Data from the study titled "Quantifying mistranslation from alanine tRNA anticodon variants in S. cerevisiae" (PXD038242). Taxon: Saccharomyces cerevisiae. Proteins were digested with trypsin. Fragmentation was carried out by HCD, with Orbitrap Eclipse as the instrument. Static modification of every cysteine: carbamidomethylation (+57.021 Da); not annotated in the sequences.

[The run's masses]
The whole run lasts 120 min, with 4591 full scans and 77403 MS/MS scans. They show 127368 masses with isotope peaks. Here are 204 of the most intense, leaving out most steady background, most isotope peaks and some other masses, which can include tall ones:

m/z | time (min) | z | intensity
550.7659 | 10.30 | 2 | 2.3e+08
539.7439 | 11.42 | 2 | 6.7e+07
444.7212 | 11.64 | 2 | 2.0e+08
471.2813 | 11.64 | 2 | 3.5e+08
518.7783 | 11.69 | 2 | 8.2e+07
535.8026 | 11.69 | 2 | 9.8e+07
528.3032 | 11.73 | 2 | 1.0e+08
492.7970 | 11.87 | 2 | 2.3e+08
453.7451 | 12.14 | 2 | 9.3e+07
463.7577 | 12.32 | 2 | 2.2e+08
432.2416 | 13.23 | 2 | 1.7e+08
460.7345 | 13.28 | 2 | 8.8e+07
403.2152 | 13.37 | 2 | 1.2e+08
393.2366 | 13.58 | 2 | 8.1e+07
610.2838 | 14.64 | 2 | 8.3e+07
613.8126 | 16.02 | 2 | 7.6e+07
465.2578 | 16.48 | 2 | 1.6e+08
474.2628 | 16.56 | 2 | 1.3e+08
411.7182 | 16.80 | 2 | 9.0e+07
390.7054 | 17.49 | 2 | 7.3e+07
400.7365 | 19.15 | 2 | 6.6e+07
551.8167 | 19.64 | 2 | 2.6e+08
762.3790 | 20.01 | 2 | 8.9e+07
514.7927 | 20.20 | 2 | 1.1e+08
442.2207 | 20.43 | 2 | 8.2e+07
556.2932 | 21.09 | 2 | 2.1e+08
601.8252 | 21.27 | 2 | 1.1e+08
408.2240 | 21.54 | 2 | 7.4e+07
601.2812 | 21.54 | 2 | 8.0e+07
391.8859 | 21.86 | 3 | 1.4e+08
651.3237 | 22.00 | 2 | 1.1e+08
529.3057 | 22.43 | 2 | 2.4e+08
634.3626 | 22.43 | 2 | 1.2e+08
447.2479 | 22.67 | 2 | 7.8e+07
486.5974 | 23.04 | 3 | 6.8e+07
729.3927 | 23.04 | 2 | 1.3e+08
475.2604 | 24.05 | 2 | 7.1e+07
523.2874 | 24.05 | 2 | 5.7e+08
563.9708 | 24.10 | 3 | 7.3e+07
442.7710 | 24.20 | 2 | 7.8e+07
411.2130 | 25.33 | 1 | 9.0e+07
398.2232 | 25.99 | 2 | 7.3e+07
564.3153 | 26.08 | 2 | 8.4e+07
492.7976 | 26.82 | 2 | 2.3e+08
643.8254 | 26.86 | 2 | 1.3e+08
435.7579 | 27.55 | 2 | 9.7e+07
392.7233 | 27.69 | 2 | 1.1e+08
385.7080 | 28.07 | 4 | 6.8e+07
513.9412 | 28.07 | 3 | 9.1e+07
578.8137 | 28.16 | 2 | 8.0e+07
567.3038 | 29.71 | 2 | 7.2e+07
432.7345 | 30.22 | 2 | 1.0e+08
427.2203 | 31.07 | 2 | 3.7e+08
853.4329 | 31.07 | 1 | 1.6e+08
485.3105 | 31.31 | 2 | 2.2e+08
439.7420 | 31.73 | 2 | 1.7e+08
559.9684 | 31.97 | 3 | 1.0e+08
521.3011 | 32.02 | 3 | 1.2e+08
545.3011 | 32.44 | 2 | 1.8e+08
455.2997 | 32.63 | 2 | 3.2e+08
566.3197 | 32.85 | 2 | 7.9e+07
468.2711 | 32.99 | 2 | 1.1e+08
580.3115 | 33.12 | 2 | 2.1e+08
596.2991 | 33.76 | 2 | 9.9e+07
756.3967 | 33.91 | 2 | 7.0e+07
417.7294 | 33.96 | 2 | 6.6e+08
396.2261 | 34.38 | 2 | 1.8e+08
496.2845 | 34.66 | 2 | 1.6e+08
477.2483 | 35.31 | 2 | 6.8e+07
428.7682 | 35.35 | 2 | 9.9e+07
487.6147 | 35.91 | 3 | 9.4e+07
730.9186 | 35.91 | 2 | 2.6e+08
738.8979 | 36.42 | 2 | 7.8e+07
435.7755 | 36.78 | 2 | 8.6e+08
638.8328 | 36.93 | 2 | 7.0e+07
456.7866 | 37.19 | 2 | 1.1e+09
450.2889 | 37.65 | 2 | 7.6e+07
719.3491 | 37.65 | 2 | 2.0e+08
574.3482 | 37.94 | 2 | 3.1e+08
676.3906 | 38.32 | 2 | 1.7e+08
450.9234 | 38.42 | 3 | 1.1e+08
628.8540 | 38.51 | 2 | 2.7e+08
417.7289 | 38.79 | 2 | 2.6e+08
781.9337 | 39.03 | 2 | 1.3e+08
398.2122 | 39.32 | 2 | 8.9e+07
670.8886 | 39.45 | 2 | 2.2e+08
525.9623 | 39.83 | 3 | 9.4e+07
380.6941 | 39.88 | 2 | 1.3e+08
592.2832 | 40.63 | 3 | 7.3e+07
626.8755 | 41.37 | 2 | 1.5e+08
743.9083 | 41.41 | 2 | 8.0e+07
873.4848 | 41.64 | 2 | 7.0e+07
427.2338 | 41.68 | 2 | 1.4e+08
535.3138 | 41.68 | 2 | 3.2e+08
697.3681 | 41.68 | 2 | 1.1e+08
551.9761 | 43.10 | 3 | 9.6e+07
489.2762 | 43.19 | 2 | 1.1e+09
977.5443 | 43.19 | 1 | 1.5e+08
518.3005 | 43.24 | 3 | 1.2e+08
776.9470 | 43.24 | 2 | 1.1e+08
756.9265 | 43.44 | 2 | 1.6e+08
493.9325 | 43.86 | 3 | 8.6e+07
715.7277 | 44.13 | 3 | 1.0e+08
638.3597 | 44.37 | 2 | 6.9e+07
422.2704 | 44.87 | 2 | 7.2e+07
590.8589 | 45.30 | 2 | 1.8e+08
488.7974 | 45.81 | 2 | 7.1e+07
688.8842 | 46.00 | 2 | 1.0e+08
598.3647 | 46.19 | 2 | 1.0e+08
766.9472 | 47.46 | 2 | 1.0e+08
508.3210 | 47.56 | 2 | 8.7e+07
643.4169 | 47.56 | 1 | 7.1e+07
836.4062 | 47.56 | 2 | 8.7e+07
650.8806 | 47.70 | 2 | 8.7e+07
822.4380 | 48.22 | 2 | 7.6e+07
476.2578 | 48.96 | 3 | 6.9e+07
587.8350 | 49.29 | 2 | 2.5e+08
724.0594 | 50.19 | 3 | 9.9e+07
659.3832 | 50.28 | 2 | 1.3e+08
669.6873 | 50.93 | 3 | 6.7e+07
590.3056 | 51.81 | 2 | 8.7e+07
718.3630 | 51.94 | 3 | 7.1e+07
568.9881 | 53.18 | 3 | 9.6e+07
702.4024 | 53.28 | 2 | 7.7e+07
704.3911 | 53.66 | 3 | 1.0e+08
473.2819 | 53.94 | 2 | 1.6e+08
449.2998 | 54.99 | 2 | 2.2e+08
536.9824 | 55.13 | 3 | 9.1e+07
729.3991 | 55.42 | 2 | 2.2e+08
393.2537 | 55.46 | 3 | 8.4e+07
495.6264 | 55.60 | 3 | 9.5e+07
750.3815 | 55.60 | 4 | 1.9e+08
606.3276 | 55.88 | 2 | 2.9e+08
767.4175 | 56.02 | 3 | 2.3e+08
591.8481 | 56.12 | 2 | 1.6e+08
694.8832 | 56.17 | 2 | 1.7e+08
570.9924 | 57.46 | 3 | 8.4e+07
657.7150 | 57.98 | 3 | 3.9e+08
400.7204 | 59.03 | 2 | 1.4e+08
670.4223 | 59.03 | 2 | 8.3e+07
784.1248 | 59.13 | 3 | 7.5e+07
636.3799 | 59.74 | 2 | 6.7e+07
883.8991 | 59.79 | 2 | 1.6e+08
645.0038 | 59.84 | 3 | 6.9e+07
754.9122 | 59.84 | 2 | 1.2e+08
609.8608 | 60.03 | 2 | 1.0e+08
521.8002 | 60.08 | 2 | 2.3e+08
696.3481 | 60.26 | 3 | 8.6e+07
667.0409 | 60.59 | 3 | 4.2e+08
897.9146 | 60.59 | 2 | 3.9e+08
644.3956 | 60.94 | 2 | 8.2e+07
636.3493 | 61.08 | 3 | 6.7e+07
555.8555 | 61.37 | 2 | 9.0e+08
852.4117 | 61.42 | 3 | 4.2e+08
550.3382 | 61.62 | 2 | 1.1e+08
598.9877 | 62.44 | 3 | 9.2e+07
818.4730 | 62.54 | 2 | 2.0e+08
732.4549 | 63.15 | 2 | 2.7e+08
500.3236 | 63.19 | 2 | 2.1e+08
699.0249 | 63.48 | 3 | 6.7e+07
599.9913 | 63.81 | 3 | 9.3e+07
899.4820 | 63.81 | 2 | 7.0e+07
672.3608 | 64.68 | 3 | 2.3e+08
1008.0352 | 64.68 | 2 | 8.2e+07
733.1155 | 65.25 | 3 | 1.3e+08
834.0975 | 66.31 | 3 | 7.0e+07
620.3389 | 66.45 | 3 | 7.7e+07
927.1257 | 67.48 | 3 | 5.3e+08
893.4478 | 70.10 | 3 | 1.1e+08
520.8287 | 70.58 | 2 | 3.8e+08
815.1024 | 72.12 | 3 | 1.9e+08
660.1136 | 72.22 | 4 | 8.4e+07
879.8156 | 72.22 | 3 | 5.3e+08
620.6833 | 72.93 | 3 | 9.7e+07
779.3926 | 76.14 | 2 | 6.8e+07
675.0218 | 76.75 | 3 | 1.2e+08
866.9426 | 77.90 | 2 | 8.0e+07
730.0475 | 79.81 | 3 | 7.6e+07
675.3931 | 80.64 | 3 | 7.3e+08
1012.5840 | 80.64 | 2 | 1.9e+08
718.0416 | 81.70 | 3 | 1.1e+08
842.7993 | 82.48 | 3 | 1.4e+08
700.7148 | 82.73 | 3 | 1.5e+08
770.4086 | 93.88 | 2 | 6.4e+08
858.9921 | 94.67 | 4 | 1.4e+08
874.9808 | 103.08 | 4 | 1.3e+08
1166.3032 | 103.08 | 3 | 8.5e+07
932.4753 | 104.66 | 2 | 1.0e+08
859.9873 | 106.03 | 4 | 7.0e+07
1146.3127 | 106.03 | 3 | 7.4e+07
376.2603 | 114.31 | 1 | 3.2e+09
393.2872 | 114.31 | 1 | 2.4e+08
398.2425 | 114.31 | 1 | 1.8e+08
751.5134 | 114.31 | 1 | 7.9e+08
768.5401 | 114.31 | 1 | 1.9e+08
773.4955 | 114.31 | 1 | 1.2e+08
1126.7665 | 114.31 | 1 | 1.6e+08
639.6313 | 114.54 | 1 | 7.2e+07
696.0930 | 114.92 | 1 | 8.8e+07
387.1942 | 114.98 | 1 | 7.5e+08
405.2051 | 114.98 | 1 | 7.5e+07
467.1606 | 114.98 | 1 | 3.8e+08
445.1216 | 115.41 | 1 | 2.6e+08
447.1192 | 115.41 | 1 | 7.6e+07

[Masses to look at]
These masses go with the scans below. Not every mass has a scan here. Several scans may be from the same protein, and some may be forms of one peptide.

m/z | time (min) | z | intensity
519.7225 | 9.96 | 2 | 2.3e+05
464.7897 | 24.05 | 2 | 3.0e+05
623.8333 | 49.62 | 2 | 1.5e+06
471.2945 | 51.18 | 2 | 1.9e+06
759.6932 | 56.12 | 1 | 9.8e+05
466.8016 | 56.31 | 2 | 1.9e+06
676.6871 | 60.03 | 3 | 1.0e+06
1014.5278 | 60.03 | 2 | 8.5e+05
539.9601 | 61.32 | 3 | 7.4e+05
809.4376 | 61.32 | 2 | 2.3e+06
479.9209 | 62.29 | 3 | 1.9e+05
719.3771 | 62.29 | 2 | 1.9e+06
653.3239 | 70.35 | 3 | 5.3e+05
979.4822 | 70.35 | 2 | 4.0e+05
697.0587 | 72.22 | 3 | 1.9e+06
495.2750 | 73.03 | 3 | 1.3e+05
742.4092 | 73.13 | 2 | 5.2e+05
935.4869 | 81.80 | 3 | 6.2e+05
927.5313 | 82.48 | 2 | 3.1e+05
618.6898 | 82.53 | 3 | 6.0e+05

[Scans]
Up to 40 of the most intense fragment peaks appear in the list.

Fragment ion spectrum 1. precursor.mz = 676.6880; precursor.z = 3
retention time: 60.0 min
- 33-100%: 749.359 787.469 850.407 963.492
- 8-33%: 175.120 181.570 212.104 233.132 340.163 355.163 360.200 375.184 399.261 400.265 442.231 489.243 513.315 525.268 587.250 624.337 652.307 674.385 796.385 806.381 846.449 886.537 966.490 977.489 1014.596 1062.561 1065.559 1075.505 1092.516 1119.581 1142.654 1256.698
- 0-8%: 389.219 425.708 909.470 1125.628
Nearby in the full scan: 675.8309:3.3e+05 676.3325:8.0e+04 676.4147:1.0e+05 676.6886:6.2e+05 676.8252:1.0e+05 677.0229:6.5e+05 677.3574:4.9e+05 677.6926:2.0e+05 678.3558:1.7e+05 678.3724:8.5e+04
Match: DGVK(+42.01)PEQIGVITPYEGQR, probable
Marked peaks: 175.120 = y1, 355.163 = PEQ internal, 360.200 = y3, 375.184 = y6^2, 425.708 = y7^2, 442.231 = b4, 489.243 = y4, 525.268 = K(+42.01)PEQ internal, 624.337 = PEQIGV internal, 652.307 = y5, 749.359 = y6, 796.385 = b7, 850.407 = y7, 909.470 = b8, 963.492 = y8, 966.490 = b9, 1062.561 = y9, 1065.559 = b10, 1119.581 = y10

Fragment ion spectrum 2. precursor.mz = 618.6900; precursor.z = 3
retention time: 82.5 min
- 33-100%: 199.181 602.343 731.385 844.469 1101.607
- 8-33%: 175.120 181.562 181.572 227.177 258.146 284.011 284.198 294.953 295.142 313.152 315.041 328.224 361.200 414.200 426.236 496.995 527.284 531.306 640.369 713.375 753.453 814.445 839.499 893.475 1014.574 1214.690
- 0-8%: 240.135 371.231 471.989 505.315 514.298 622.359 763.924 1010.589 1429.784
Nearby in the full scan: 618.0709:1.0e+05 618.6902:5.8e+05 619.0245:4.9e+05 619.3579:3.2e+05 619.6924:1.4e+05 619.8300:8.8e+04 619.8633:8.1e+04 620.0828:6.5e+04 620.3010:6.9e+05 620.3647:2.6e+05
Match: LITPSQISK(+42.01)LEAK(+42.01)WR, probable
Marked peaks: 175.120 = y1, 199.181 = a2, 227.177 = b2, 240.135 = SK(+42.01)-H2O internal, 258.146 = SK(+42.01) internal, 284.198 = K(+42.01)L internal, 295.142 = PSQ-H2O internal, 313.152 = PSQ internal, 328.224 = b3, 361.200 = y2, 371.231 = ISK(+42.01) internal, 414.200 = TPSQ internal, 426.236 = PSQI internal, 531.306 = y3, 602.343 = y4, 622.359 = b6-H2O, 640.369 = b6, 713.375 = y5-H2O, 731.385 = y5, 753.453 = b7, 763.924 = y12^2, 814.445 = y13^2, 844.469 = y6, 1010.589 = b9, 1014.574 = y7, 1101.607 = y8, 1214.690 = y9, 1429.784 = y11

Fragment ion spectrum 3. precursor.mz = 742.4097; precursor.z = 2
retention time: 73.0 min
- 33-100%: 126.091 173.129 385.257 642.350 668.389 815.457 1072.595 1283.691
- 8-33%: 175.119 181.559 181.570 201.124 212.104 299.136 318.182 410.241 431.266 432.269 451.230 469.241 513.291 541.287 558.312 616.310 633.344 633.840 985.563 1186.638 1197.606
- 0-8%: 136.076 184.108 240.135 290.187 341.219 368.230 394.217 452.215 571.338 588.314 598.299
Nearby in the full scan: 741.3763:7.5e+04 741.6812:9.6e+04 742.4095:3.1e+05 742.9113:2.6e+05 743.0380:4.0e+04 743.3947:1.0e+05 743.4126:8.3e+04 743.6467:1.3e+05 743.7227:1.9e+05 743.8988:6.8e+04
Match: TVPNSK(+42.01)FPWPIR, secure
Marked peaks: 126.091 = imm(K(ac)-NH3), 173.129 = a2, 175.119 = y1, 184.108 = PN-CO internal, 201.124 = b2, 212.104 = PN internal, 290.187 = K(+42.01)F-CO internal, 299.136 = PNS internal, 318.182 = K(+42.01)F internal, 368.230 = y3-NH3, 385.257 = y3, 469.241 = PNSK(+42.01) internal, 571.338 = y4, 616.310 = PNSK(+42.01)F internal, 633.344 = y10-H2O^2, 633.840 = y10-NH3^2, 642.350 = y10^2, 668.389 = y5, 815.457 = y6, 985.563 = y7, 1072.595 = y8, 1186.638 = y9, 1283.691 = y10

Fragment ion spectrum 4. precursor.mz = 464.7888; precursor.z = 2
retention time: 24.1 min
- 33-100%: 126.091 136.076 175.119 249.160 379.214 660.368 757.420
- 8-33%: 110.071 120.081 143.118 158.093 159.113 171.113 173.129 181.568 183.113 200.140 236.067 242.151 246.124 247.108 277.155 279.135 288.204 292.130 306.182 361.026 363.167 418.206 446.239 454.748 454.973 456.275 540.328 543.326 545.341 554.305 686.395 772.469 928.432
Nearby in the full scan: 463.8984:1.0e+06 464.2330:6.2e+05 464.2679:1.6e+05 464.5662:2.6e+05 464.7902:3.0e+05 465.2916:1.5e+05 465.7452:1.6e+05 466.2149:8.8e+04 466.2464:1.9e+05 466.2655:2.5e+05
Match: RLNVGLTR, secure
Marked peaks: 158.093 = y1-NH3, 175.119 = y1, 456.275 = parent-NH3^2, 540.328 = b5, 545.341 = y5, 772.469 = y7

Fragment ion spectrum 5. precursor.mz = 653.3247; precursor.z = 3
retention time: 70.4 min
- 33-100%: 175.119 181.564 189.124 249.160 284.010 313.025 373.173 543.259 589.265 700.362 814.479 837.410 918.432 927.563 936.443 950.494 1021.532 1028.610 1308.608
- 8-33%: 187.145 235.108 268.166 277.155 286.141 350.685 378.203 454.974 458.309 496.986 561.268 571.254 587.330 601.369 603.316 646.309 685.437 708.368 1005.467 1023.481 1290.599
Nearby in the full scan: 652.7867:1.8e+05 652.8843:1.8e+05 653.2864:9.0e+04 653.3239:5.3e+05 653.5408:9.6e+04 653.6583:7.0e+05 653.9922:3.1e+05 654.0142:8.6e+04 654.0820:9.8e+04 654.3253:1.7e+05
Match: EEQK(+42.01)HELSK(+42.01)DFSNLGI, uncertain
Marked peaks: 189.124 = y2, 918.432 = b7-H2O, 936.443 = b7, 1005.467 = b8-H2O, 1023.481 = b8, 1290.599 = b10-H2O, 1308.608 = b10

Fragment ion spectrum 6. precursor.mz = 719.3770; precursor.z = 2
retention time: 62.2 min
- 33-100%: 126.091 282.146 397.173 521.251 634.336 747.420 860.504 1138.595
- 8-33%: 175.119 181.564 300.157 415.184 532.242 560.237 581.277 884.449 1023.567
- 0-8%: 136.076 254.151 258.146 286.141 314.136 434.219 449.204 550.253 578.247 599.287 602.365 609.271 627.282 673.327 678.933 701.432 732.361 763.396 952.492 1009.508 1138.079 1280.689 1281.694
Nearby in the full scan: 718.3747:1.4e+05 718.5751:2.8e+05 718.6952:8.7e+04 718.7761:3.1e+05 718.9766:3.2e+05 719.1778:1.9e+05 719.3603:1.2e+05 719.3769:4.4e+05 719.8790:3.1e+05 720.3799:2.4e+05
Match: EK(+42.01)DYIILSCVR, secure
Marked peaks: 126.091 = imm(K(ac)-NH3), 136.076 = imm(Y), 175.119 = y1, 258.146 = K(+42.01)D-CO internal, 282.146 = b2-H2O, 286.141 = K(+42.01)D internal, 300.157 = b2, 397.173 = b3-H2O, 415.184 = b3, 434.219 = y3, 449.204 = K(+42.01)DY internal, 521.251 = y4, 550.253 = a4, 560.237 = b4-H2O, 578.247 = b4, 634.336 = y5, 673.327 = b5-H2O, 747.420 = y6, 860.504 = y7, 1023.567 = y8, 1138.595 = y9

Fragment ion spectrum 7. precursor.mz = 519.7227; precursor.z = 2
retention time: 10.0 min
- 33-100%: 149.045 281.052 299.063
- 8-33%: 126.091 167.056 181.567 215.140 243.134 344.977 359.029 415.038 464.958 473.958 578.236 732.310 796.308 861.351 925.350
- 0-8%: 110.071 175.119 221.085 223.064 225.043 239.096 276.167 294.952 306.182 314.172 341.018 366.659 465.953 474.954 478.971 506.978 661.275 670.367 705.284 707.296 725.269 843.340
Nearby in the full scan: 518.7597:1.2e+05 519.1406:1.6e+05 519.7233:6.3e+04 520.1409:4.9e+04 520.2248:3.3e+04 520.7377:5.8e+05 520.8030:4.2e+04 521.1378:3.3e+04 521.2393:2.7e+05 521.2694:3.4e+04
Match: IEAM(+15.99)NCER, secure
Marked peaks: 175.119 = y1, 215.140 = a2, 243.134 = b2, 314.172 = b3, 578.236 = y4, 661.275 = y5-CH4SO, 725.269 = y5, 732.310 = y6-CH4SO, 796.308 = y6, 861.351 = y7-CH4SO, 925.350 = y7

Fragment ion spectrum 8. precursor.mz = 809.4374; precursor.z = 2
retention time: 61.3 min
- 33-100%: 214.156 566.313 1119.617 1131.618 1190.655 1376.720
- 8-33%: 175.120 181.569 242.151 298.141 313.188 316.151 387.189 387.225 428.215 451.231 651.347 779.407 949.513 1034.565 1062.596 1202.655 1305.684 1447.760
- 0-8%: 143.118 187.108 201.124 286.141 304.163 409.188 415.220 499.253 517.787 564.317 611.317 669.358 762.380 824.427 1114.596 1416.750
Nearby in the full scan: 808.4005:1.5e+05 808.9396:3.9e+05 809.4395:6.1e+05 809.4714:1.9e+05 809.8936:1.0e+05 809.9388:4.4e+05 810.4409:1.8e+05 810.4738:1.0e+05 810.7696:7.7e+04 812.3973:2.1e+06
Match: K(+42.01)AADAGLK(+42.01)QSLFER, probable
Marked peaks: 143.118 = a1, 175.120 = y1, 201.124 = SL internal, 214.156 = a2, 242.151 = b2, 304.163 = y2, 313.188 = b3, 428.215 = b4, 451.231 = y3, 499.253 = b5, 564.317 = y4, 651.347 = y5, 669.358 = b7, 762.380 = y6-NH3, 779.407 = y6, 949.513 = y7, 1062.596 = y8, 1119.617 = y9, 1190.655 = y10, 1305.684 = y11, 1376.720 = y12, 1447.760 = y13

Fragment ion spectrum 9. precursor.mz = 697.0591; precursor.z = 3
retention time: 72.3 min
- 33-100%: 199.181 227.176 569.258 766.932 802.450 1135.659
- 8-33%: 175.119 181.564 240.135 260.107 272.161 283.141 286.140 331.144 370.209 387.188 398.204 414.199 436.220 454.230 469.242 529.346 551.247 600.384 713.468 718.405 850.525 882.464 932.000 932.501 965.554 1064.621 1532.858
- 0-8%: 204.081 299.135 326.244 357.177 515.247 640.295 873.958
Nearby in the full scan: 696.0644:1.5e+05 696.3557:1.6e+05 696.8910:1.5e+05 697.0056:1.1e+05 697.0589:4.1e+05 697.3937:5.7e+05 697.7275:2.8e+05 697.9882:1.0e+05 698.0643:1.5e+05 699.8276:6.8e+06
Match: ILVCAPSNVAVDHLAAK(+42.01)LR, secure
Marked peaks: 175.119 = y1, 199.181 = a2, 227.176 = b2, 260.107 = VC internal, 286.140 = AVD internal, 299.135 = PSN internal, 326.244 = b3, 331.144 = VCA internal, 398.204 = PSNV internal, 469.242 = PSNVA internal, 529.346 = y4, 600.384 = y5, 713.468 = y6, 718.405 = y13^2, 766.932 = y14^2, 802.450 = y15^2, 850.525 = y7, 873.958 = y16-NH3^2, 882.464 = y16^2, 932.000 = y17^2, 932.501 = y17^2 M+1, 965.554 = y8, 1064.621 = y9, 1135.659 = y10, 1532.858 = y14

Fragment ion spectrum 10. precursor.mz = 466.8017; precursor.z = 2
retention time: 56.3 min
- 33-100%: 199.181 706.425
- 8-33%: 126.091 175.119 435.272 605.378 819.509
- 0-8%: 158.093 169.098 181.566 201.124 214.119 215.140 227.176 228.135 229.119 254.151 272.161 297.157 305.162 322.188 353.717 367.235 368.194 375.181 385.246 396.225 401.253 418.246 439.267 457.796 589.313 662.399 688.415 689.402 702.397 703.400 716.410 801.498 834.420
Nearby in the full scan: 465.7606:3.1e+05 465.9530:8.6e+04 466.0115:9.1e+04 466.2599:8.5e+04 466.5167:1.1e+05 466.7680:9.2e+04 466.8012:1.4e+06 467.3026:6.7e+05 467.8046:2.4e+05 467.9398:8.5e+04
Match: IITK(+42.01)LFR, secure
Marked peaks: 126.091 = imm(K(ac)-NH3), 158.093 = y1-NH3, 175.119 = y1, 199.181 = a2, 215.140 = IT internal, 227.176 = b2, 254.151 = TK(+42.01)-H2O internal, 272.161 = TK(+42.01) internal, 305.162 = y2-NH3, 322.188 = y2, 353.717 = y5^2, 367.235 = ITK(+42.01)-H2O internal, 385.246 = ITK(+42.01) internal, 401.253 = y6-H2O^2, 418.246 = y3-NH3, 435.272 = y3, 457.796 = parent-H2O^2, 605.378 = y4, 688.415 = y5-H2O, 689.402 = y5-NH3, 706.425 = y5, 801.498 = y6-H2O, 819.509 = y6

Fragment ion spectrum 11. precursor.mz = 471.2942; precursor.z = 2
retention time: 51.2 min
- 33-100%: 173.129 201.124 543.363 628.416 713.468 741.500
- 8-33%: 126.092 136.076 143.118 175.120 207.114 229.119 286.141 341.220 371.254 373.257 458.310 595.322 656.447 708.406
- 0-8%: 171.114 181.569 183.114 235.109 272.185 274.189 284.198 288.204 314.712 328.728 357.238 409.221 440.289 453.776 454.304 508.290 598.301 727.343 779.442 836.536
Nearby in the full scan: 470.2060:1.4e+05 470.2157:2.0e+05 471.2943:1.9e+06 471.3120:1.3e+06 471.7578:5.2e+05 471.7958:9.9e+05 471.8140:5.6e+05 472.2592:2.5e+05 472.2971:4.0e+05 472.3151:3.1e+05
Match: DLGLK(+42.01)VVR, secure
Marked peaks: 126.092 = imm(K(ac)-NH3), 143.118 = imm(K(ac)), 171.114 = LG internal, 175.120 = y1, 201.124 = a2, 229.119 = b2, 272.185 = y4^2, 274.189 = y2, 284.198 = LK(+42.01) internal, 286.141 = b3, 328.728 = y5^2, 341.220 = GLK(+42.01) internal, 357.238 = y6^2, 373.257 = y3, 440.289 = GLK(+42.01)V internal, 454.304 = LGLK(+42.01) internal, 543.363 = y4, 656.447 = y5, 713.468 = y6
Probable second peptide in the scan: YAISVSFR [z=2] - 235.109 = b2, 409.221 = y3, 508.290 = y4, 595.322 = y5, 708.406 = y6, 779.442 = y7

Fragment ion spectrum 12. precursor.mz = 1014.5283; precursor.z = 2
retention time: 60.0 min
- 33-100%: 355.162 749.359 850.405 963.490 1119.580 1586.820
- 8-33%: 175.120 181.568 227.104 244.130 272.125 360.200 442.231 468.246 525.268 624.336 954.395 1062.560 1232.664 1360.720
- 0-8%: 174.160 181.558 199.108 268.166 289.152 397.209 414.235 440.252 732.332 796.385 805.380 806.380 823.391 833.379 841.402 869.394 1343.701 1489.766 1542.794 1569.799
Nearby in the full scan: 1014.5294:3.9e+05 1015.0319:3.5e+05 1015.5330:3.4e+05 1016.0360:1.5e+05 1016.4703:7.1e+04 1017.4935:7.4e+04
The same neutral mass as scan 1, at another charge and at about the same time. The peaks in common include that scan's b7, y1, y3, y6, y7, y8, y9 and y10.
Match: DGVK(+42.01)PEQIGVITPYEGQR, secure
Marked peaks: 175.120 = y1, 199.108 = TP internal, 227.104 = PE internal, 244.130 = a3, 268.166 = K(+42.01)P internal, 272.125 = b3, 355.162 = PEQ internal, 360.200 = y3, 397.209 = K(+42.01)PE internal, 414.235 = a4, 442.231 = b4, 468.246 = PEQI internal, 525.268 = K(+42.01)PEQ internal, 624.336 = PEQIGV internal, 732.332 = y6-NH3, 749.359 = y6, 796.385 = b7, 833.379 = y7-NH3, 850.405 = y7, 963.490 = y8, 1062.560 = y9, 1119.580 = y10, 1232.664 = y11, 1343.701 = y12-NH3, 1360.720 = y12, 1489.766 = y13, 1569.799 = y14-NH3, 1586.820 = y14

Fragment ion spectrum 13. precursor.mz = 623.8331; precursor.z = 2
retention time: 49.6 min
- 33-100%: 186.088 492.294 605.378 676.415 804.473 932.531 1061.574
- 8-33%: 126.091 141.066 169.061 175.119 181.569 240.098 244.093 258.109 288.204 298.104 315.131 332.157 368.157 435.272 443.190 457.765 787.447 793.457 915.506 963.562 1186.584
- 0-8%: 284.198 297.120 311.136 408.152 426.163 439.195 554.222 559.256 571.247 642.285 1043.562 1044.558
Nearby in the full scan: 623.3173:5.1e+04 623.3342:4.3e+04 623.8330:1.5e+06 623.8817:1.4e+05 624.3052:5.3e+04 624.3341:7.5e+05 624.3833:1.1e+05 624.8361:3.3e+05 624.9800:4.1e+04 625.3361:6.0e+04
Match: ANEQQAIGFLR, secure
Marked peaks: 169.061 = b2-NH3, 175.119 = y1, 186.088 = b2, 240.098 = EQ-H2O internal, 244.093 = NE internal, 258.109 = EQ internal, 288.204 = y2, 297.120 = b3-H2O, 298.104 = b3-NH3, 315.131 = b3, 426.163 = b4-NH3, 435.272 = y3, 443.190 = b4, 492.294 = y4, 554.222 = b5-NH3, 571.247 = b5, 605.378 = y5, 642.285 = b6, 676.415 = y6, 787.447 = y7-NH3, 804.473 = y7, 915.506 = y8-NH3, 932.531 = y8, 1043.562 = y9-H2O, 1044.558 = y9-NH3, 1061.574 = y9

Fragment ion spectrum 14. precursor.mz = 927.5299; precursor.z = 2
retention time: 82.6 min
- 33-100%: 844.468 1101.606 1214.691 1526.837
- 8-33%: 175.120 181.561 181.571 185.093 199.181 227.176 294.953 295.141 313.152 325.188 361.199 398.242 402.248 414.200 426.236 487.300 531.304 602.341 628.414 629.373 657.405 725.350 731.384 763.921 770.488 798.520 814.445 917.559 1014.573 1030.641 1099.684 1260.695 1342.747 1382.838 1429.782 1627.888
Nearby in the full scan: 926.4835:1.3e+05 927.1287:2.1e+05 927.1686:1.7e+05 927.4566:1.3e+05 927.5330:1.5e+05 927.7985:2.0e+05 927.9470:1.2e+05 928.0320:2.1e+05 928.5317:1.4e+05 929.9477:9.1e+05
Same neutral mass as scan 2, at another charge and at about the same time. Shared peaks include that scan's y5, y6, y7, y8, y9, y11, y12^2 and y13^2.
Match: LITPSQISK(+42.01)LEAK(+42.01)WR, probable
Marked peaks: 175.120 = y1, 185.093 = PS internal, 199.181 = a2, 227.176 = b2, 295.141 = PSQ-H2O internal, 313.152 = PSQ internal, 361.199 = y2, 414.200 = TPSQ internal, 426.236 = PSQI internal, 531.304 = y3, 602.341 = y4, 731.384 = y5, 763.921 = y12^2, 814.445 = y13^2, 844.468 = y6, 1014.573 = y7, 1101.606 = y8, 1214.691 = y9, 1342.747 = y10, 1429.782 = y11, 1526.837 = y12, 1627.888 = y13

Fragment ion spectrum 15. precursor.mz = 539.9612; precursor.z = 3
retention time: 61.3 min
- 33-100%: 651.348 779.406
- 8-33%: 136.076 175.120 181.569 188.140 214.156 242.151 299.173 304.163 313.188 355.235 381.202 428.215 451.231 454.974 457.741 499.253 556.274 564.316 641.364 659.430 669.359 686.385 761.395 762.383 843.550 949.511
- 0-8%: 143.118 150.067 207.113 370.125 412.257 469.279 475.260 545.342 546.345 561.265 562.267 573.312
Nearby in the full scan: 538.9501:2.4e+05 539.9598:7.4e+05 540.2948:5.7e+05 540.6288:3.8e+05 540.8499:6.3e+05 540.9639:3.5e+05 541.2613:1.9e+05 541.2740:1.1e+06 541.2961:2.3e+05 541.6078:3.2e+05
The same neutral mass as scan 8, in a different charge state and at about the same time. Shared peaks include that scan's b7, y1, y2, y3, y4, y5, y6 and y7.
Match: K(+42.01)AADAGLK(+42.01)QSLFER, probable
Marked peaks: 143.118 = a1, 175.120 = y1, 214.156 = a2, 242.151 = b2, 299.173 = K(+42.01)Q internal, 304.163 = y2, 313.188 = b3, 381.202 = y6-H2O^2, 412.257 = LK(+42.01)Q internal, 428.215 = b4, 451.231 = y3, 469.279 = GLK(+42.01)Q internal, 475.260 = y7^2, 499.253 = b5, 556.274 = b6, 564.316 = y4, 641.364 = a7, 651.348 = y5, 669.359 = b7, 761.395 = y6-H2O, 762.383 = y6-NH3, 779.406 = y6, 949.511 = y7

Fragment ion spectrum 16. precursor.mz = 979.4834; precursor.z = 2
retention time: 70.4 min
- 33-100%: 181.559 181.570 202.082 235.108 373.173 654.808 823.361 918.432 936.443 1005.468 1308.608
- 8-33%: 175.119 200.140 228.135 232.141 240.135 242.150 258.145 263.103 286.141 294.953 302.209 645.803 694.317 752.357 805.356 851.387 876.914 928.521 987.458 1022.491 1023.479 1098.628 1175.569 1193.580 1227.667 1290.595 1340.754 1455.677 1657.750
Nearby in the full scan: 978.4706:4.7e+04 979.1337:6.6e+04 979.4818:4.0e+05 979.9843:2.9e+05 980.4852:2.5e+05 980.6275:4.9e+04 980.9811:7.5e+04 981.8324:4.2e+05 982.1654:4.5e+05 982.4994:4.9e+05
Match: EEQK(+42.01)HELSK(+42.01)DFSNLGI, probable
Marked peaks: 200.140 = NL-CO internal, 202.082 = SN internal, 228.135 = NL internal, 235.108 = FS internal, 240.135 = SK(+42.01)-H2O internal, 258.145 = SK(+42.01) internal, 263.103 = DF internal, 286.141 = K(+42.01)D internal, 302.209 = y3, 373.173 = SK(+42.01)D internal, 645.803 = b10-H2O^2, 654.808 = b10^2, 694.317 = b5, 805.356 = b6-H2O, 823.361 = b6, 876.914 = b14-NH3^2, 918.432 = b7-H2O, 936.443 = b7, 1005.468 = b8-H2O, 1023.479 = b8, 1175.569 = b9-H2O, 1193.580 = b9, 1290.595 = b10-H2O, 1308.608 = b10, 1455.677 = b11

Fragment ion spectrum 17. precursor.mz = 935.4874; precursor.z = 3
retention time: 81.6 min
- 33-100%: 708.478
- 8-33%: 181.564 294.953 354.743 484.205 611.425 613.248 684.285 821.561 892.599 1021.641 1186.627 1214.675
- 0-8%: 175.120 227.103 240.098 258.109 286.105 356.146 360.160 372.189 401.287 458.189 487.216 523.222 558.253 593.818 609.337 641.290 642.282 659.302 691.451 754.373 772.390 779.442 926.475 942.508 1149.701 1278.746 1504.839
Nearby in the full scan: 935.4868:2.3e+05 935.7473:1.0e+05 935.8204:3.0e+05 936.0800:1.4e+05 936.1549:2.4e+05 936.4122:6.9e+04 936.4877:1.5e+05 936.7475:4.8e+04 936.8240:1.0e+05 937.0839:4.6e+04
Match: SNK(+42.01)DATINDIDAPEEQEAIPPLLLR, probable
Marked peaks: 175.120 = y1, 227.103 = PE internal, 240.098 = EQ-H2O internal, 258.109 = EQ internal, 354.743 = y6^2, 356.146 = PEE internal, 372.189 = b3, 401.287 = y3, 458.189 = NDID internal, 484.205 = PEEQ internal, 487.216 = b4, 558.253 = b5, 611.425 = y5, 613.248 = PEEQE internal, 641.290 = b6-H2O, 659.302 = b6, 684.285 = PEEQEA internal, 691.451 = y6-NH3, 708.478 = y6, 754.373 = b7-H2O, 772.390 = b7, 779.442 = y14-H2O^2, 821.561 = y7, 892.599 = y8, 1021.641 = y9, 1149.701 = y10, 1278.746 = y11, 1504.839 = y13

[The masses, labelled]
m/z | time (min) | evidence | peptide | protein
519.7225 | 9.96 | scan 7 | IEAM(+15.99)NCER | NAM7
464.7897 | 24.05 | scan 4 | RLNVGLTR | NAM7
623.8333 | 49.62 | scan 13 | ANEQQAIGFLR | NAM7
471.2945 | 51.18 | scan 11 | DLGLK(+42.01)VVR | NAM7
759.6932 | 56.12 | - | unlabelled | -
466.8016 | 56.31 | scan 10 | IITK(+42.01)LFR | NAM7
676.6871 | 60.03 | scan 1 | DGVK(+42.01)PEQIGVITPYEGQR | NAM7
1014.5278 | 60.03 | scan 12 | DGVK(+42.01)PEQIGVITPYEGQR | NAM7
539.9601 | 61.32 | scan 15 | K(+42.01)AADAGLK(+42.01)QSLFER | NAM7
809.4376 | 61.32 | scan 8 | K(+42.01)AADAGLK(+42.01)QSLFER | NAM7
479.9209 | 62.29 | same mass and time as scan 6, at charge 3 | EK(+42.01)DYIILSCVR | NAM7
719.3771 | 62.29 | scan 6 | EK(+42.01)DYIILSCVR | NAM7
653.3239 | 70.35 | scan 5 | EEQK(+42.01)HELSK(+42.01)DFSNLGI (only a guess) | NAM7, if the peptide is right
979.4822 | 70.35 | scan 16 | EEQK(+42.01)HELSK(+42.01)DFSNLGI | NAM7
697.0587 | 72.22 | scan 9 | ILVCAPSNVAVDHLAAK(+42.01)LR | NAM7
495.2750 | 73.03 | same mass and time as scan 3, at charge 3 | TVPNSK(+42.01)FPWPIR | NAM7
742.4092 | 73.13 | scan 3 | TVPNSK(+42.01)FPWPIR | NAM7
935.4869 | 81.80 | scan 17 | SNK(+42.01)DATINDIDAPEEQEAIPPLLLR | NAM7
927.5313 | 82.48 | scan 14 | LITPSQISK(+42.01)LEAK(+42.01)WR | NAM7
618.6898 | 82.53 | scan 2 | LITPSQISK(+42.01)LEAK(+42.01)WR | NAM7

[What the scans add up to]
- Scans 1, 2, 3, 4, 6, 7, 8, 9, 10, 11, 12, 13, 14, 15, 16 and 17: 13 peptides of ATP-dependent helicase NAM7 (NAM7, P30771). These scans cover residues 192-231, 455-481, 610-623, 667-678, 704-736, 769-790, 794-801 and 956-971 of its 971 residues. Scan 5 may belong here too.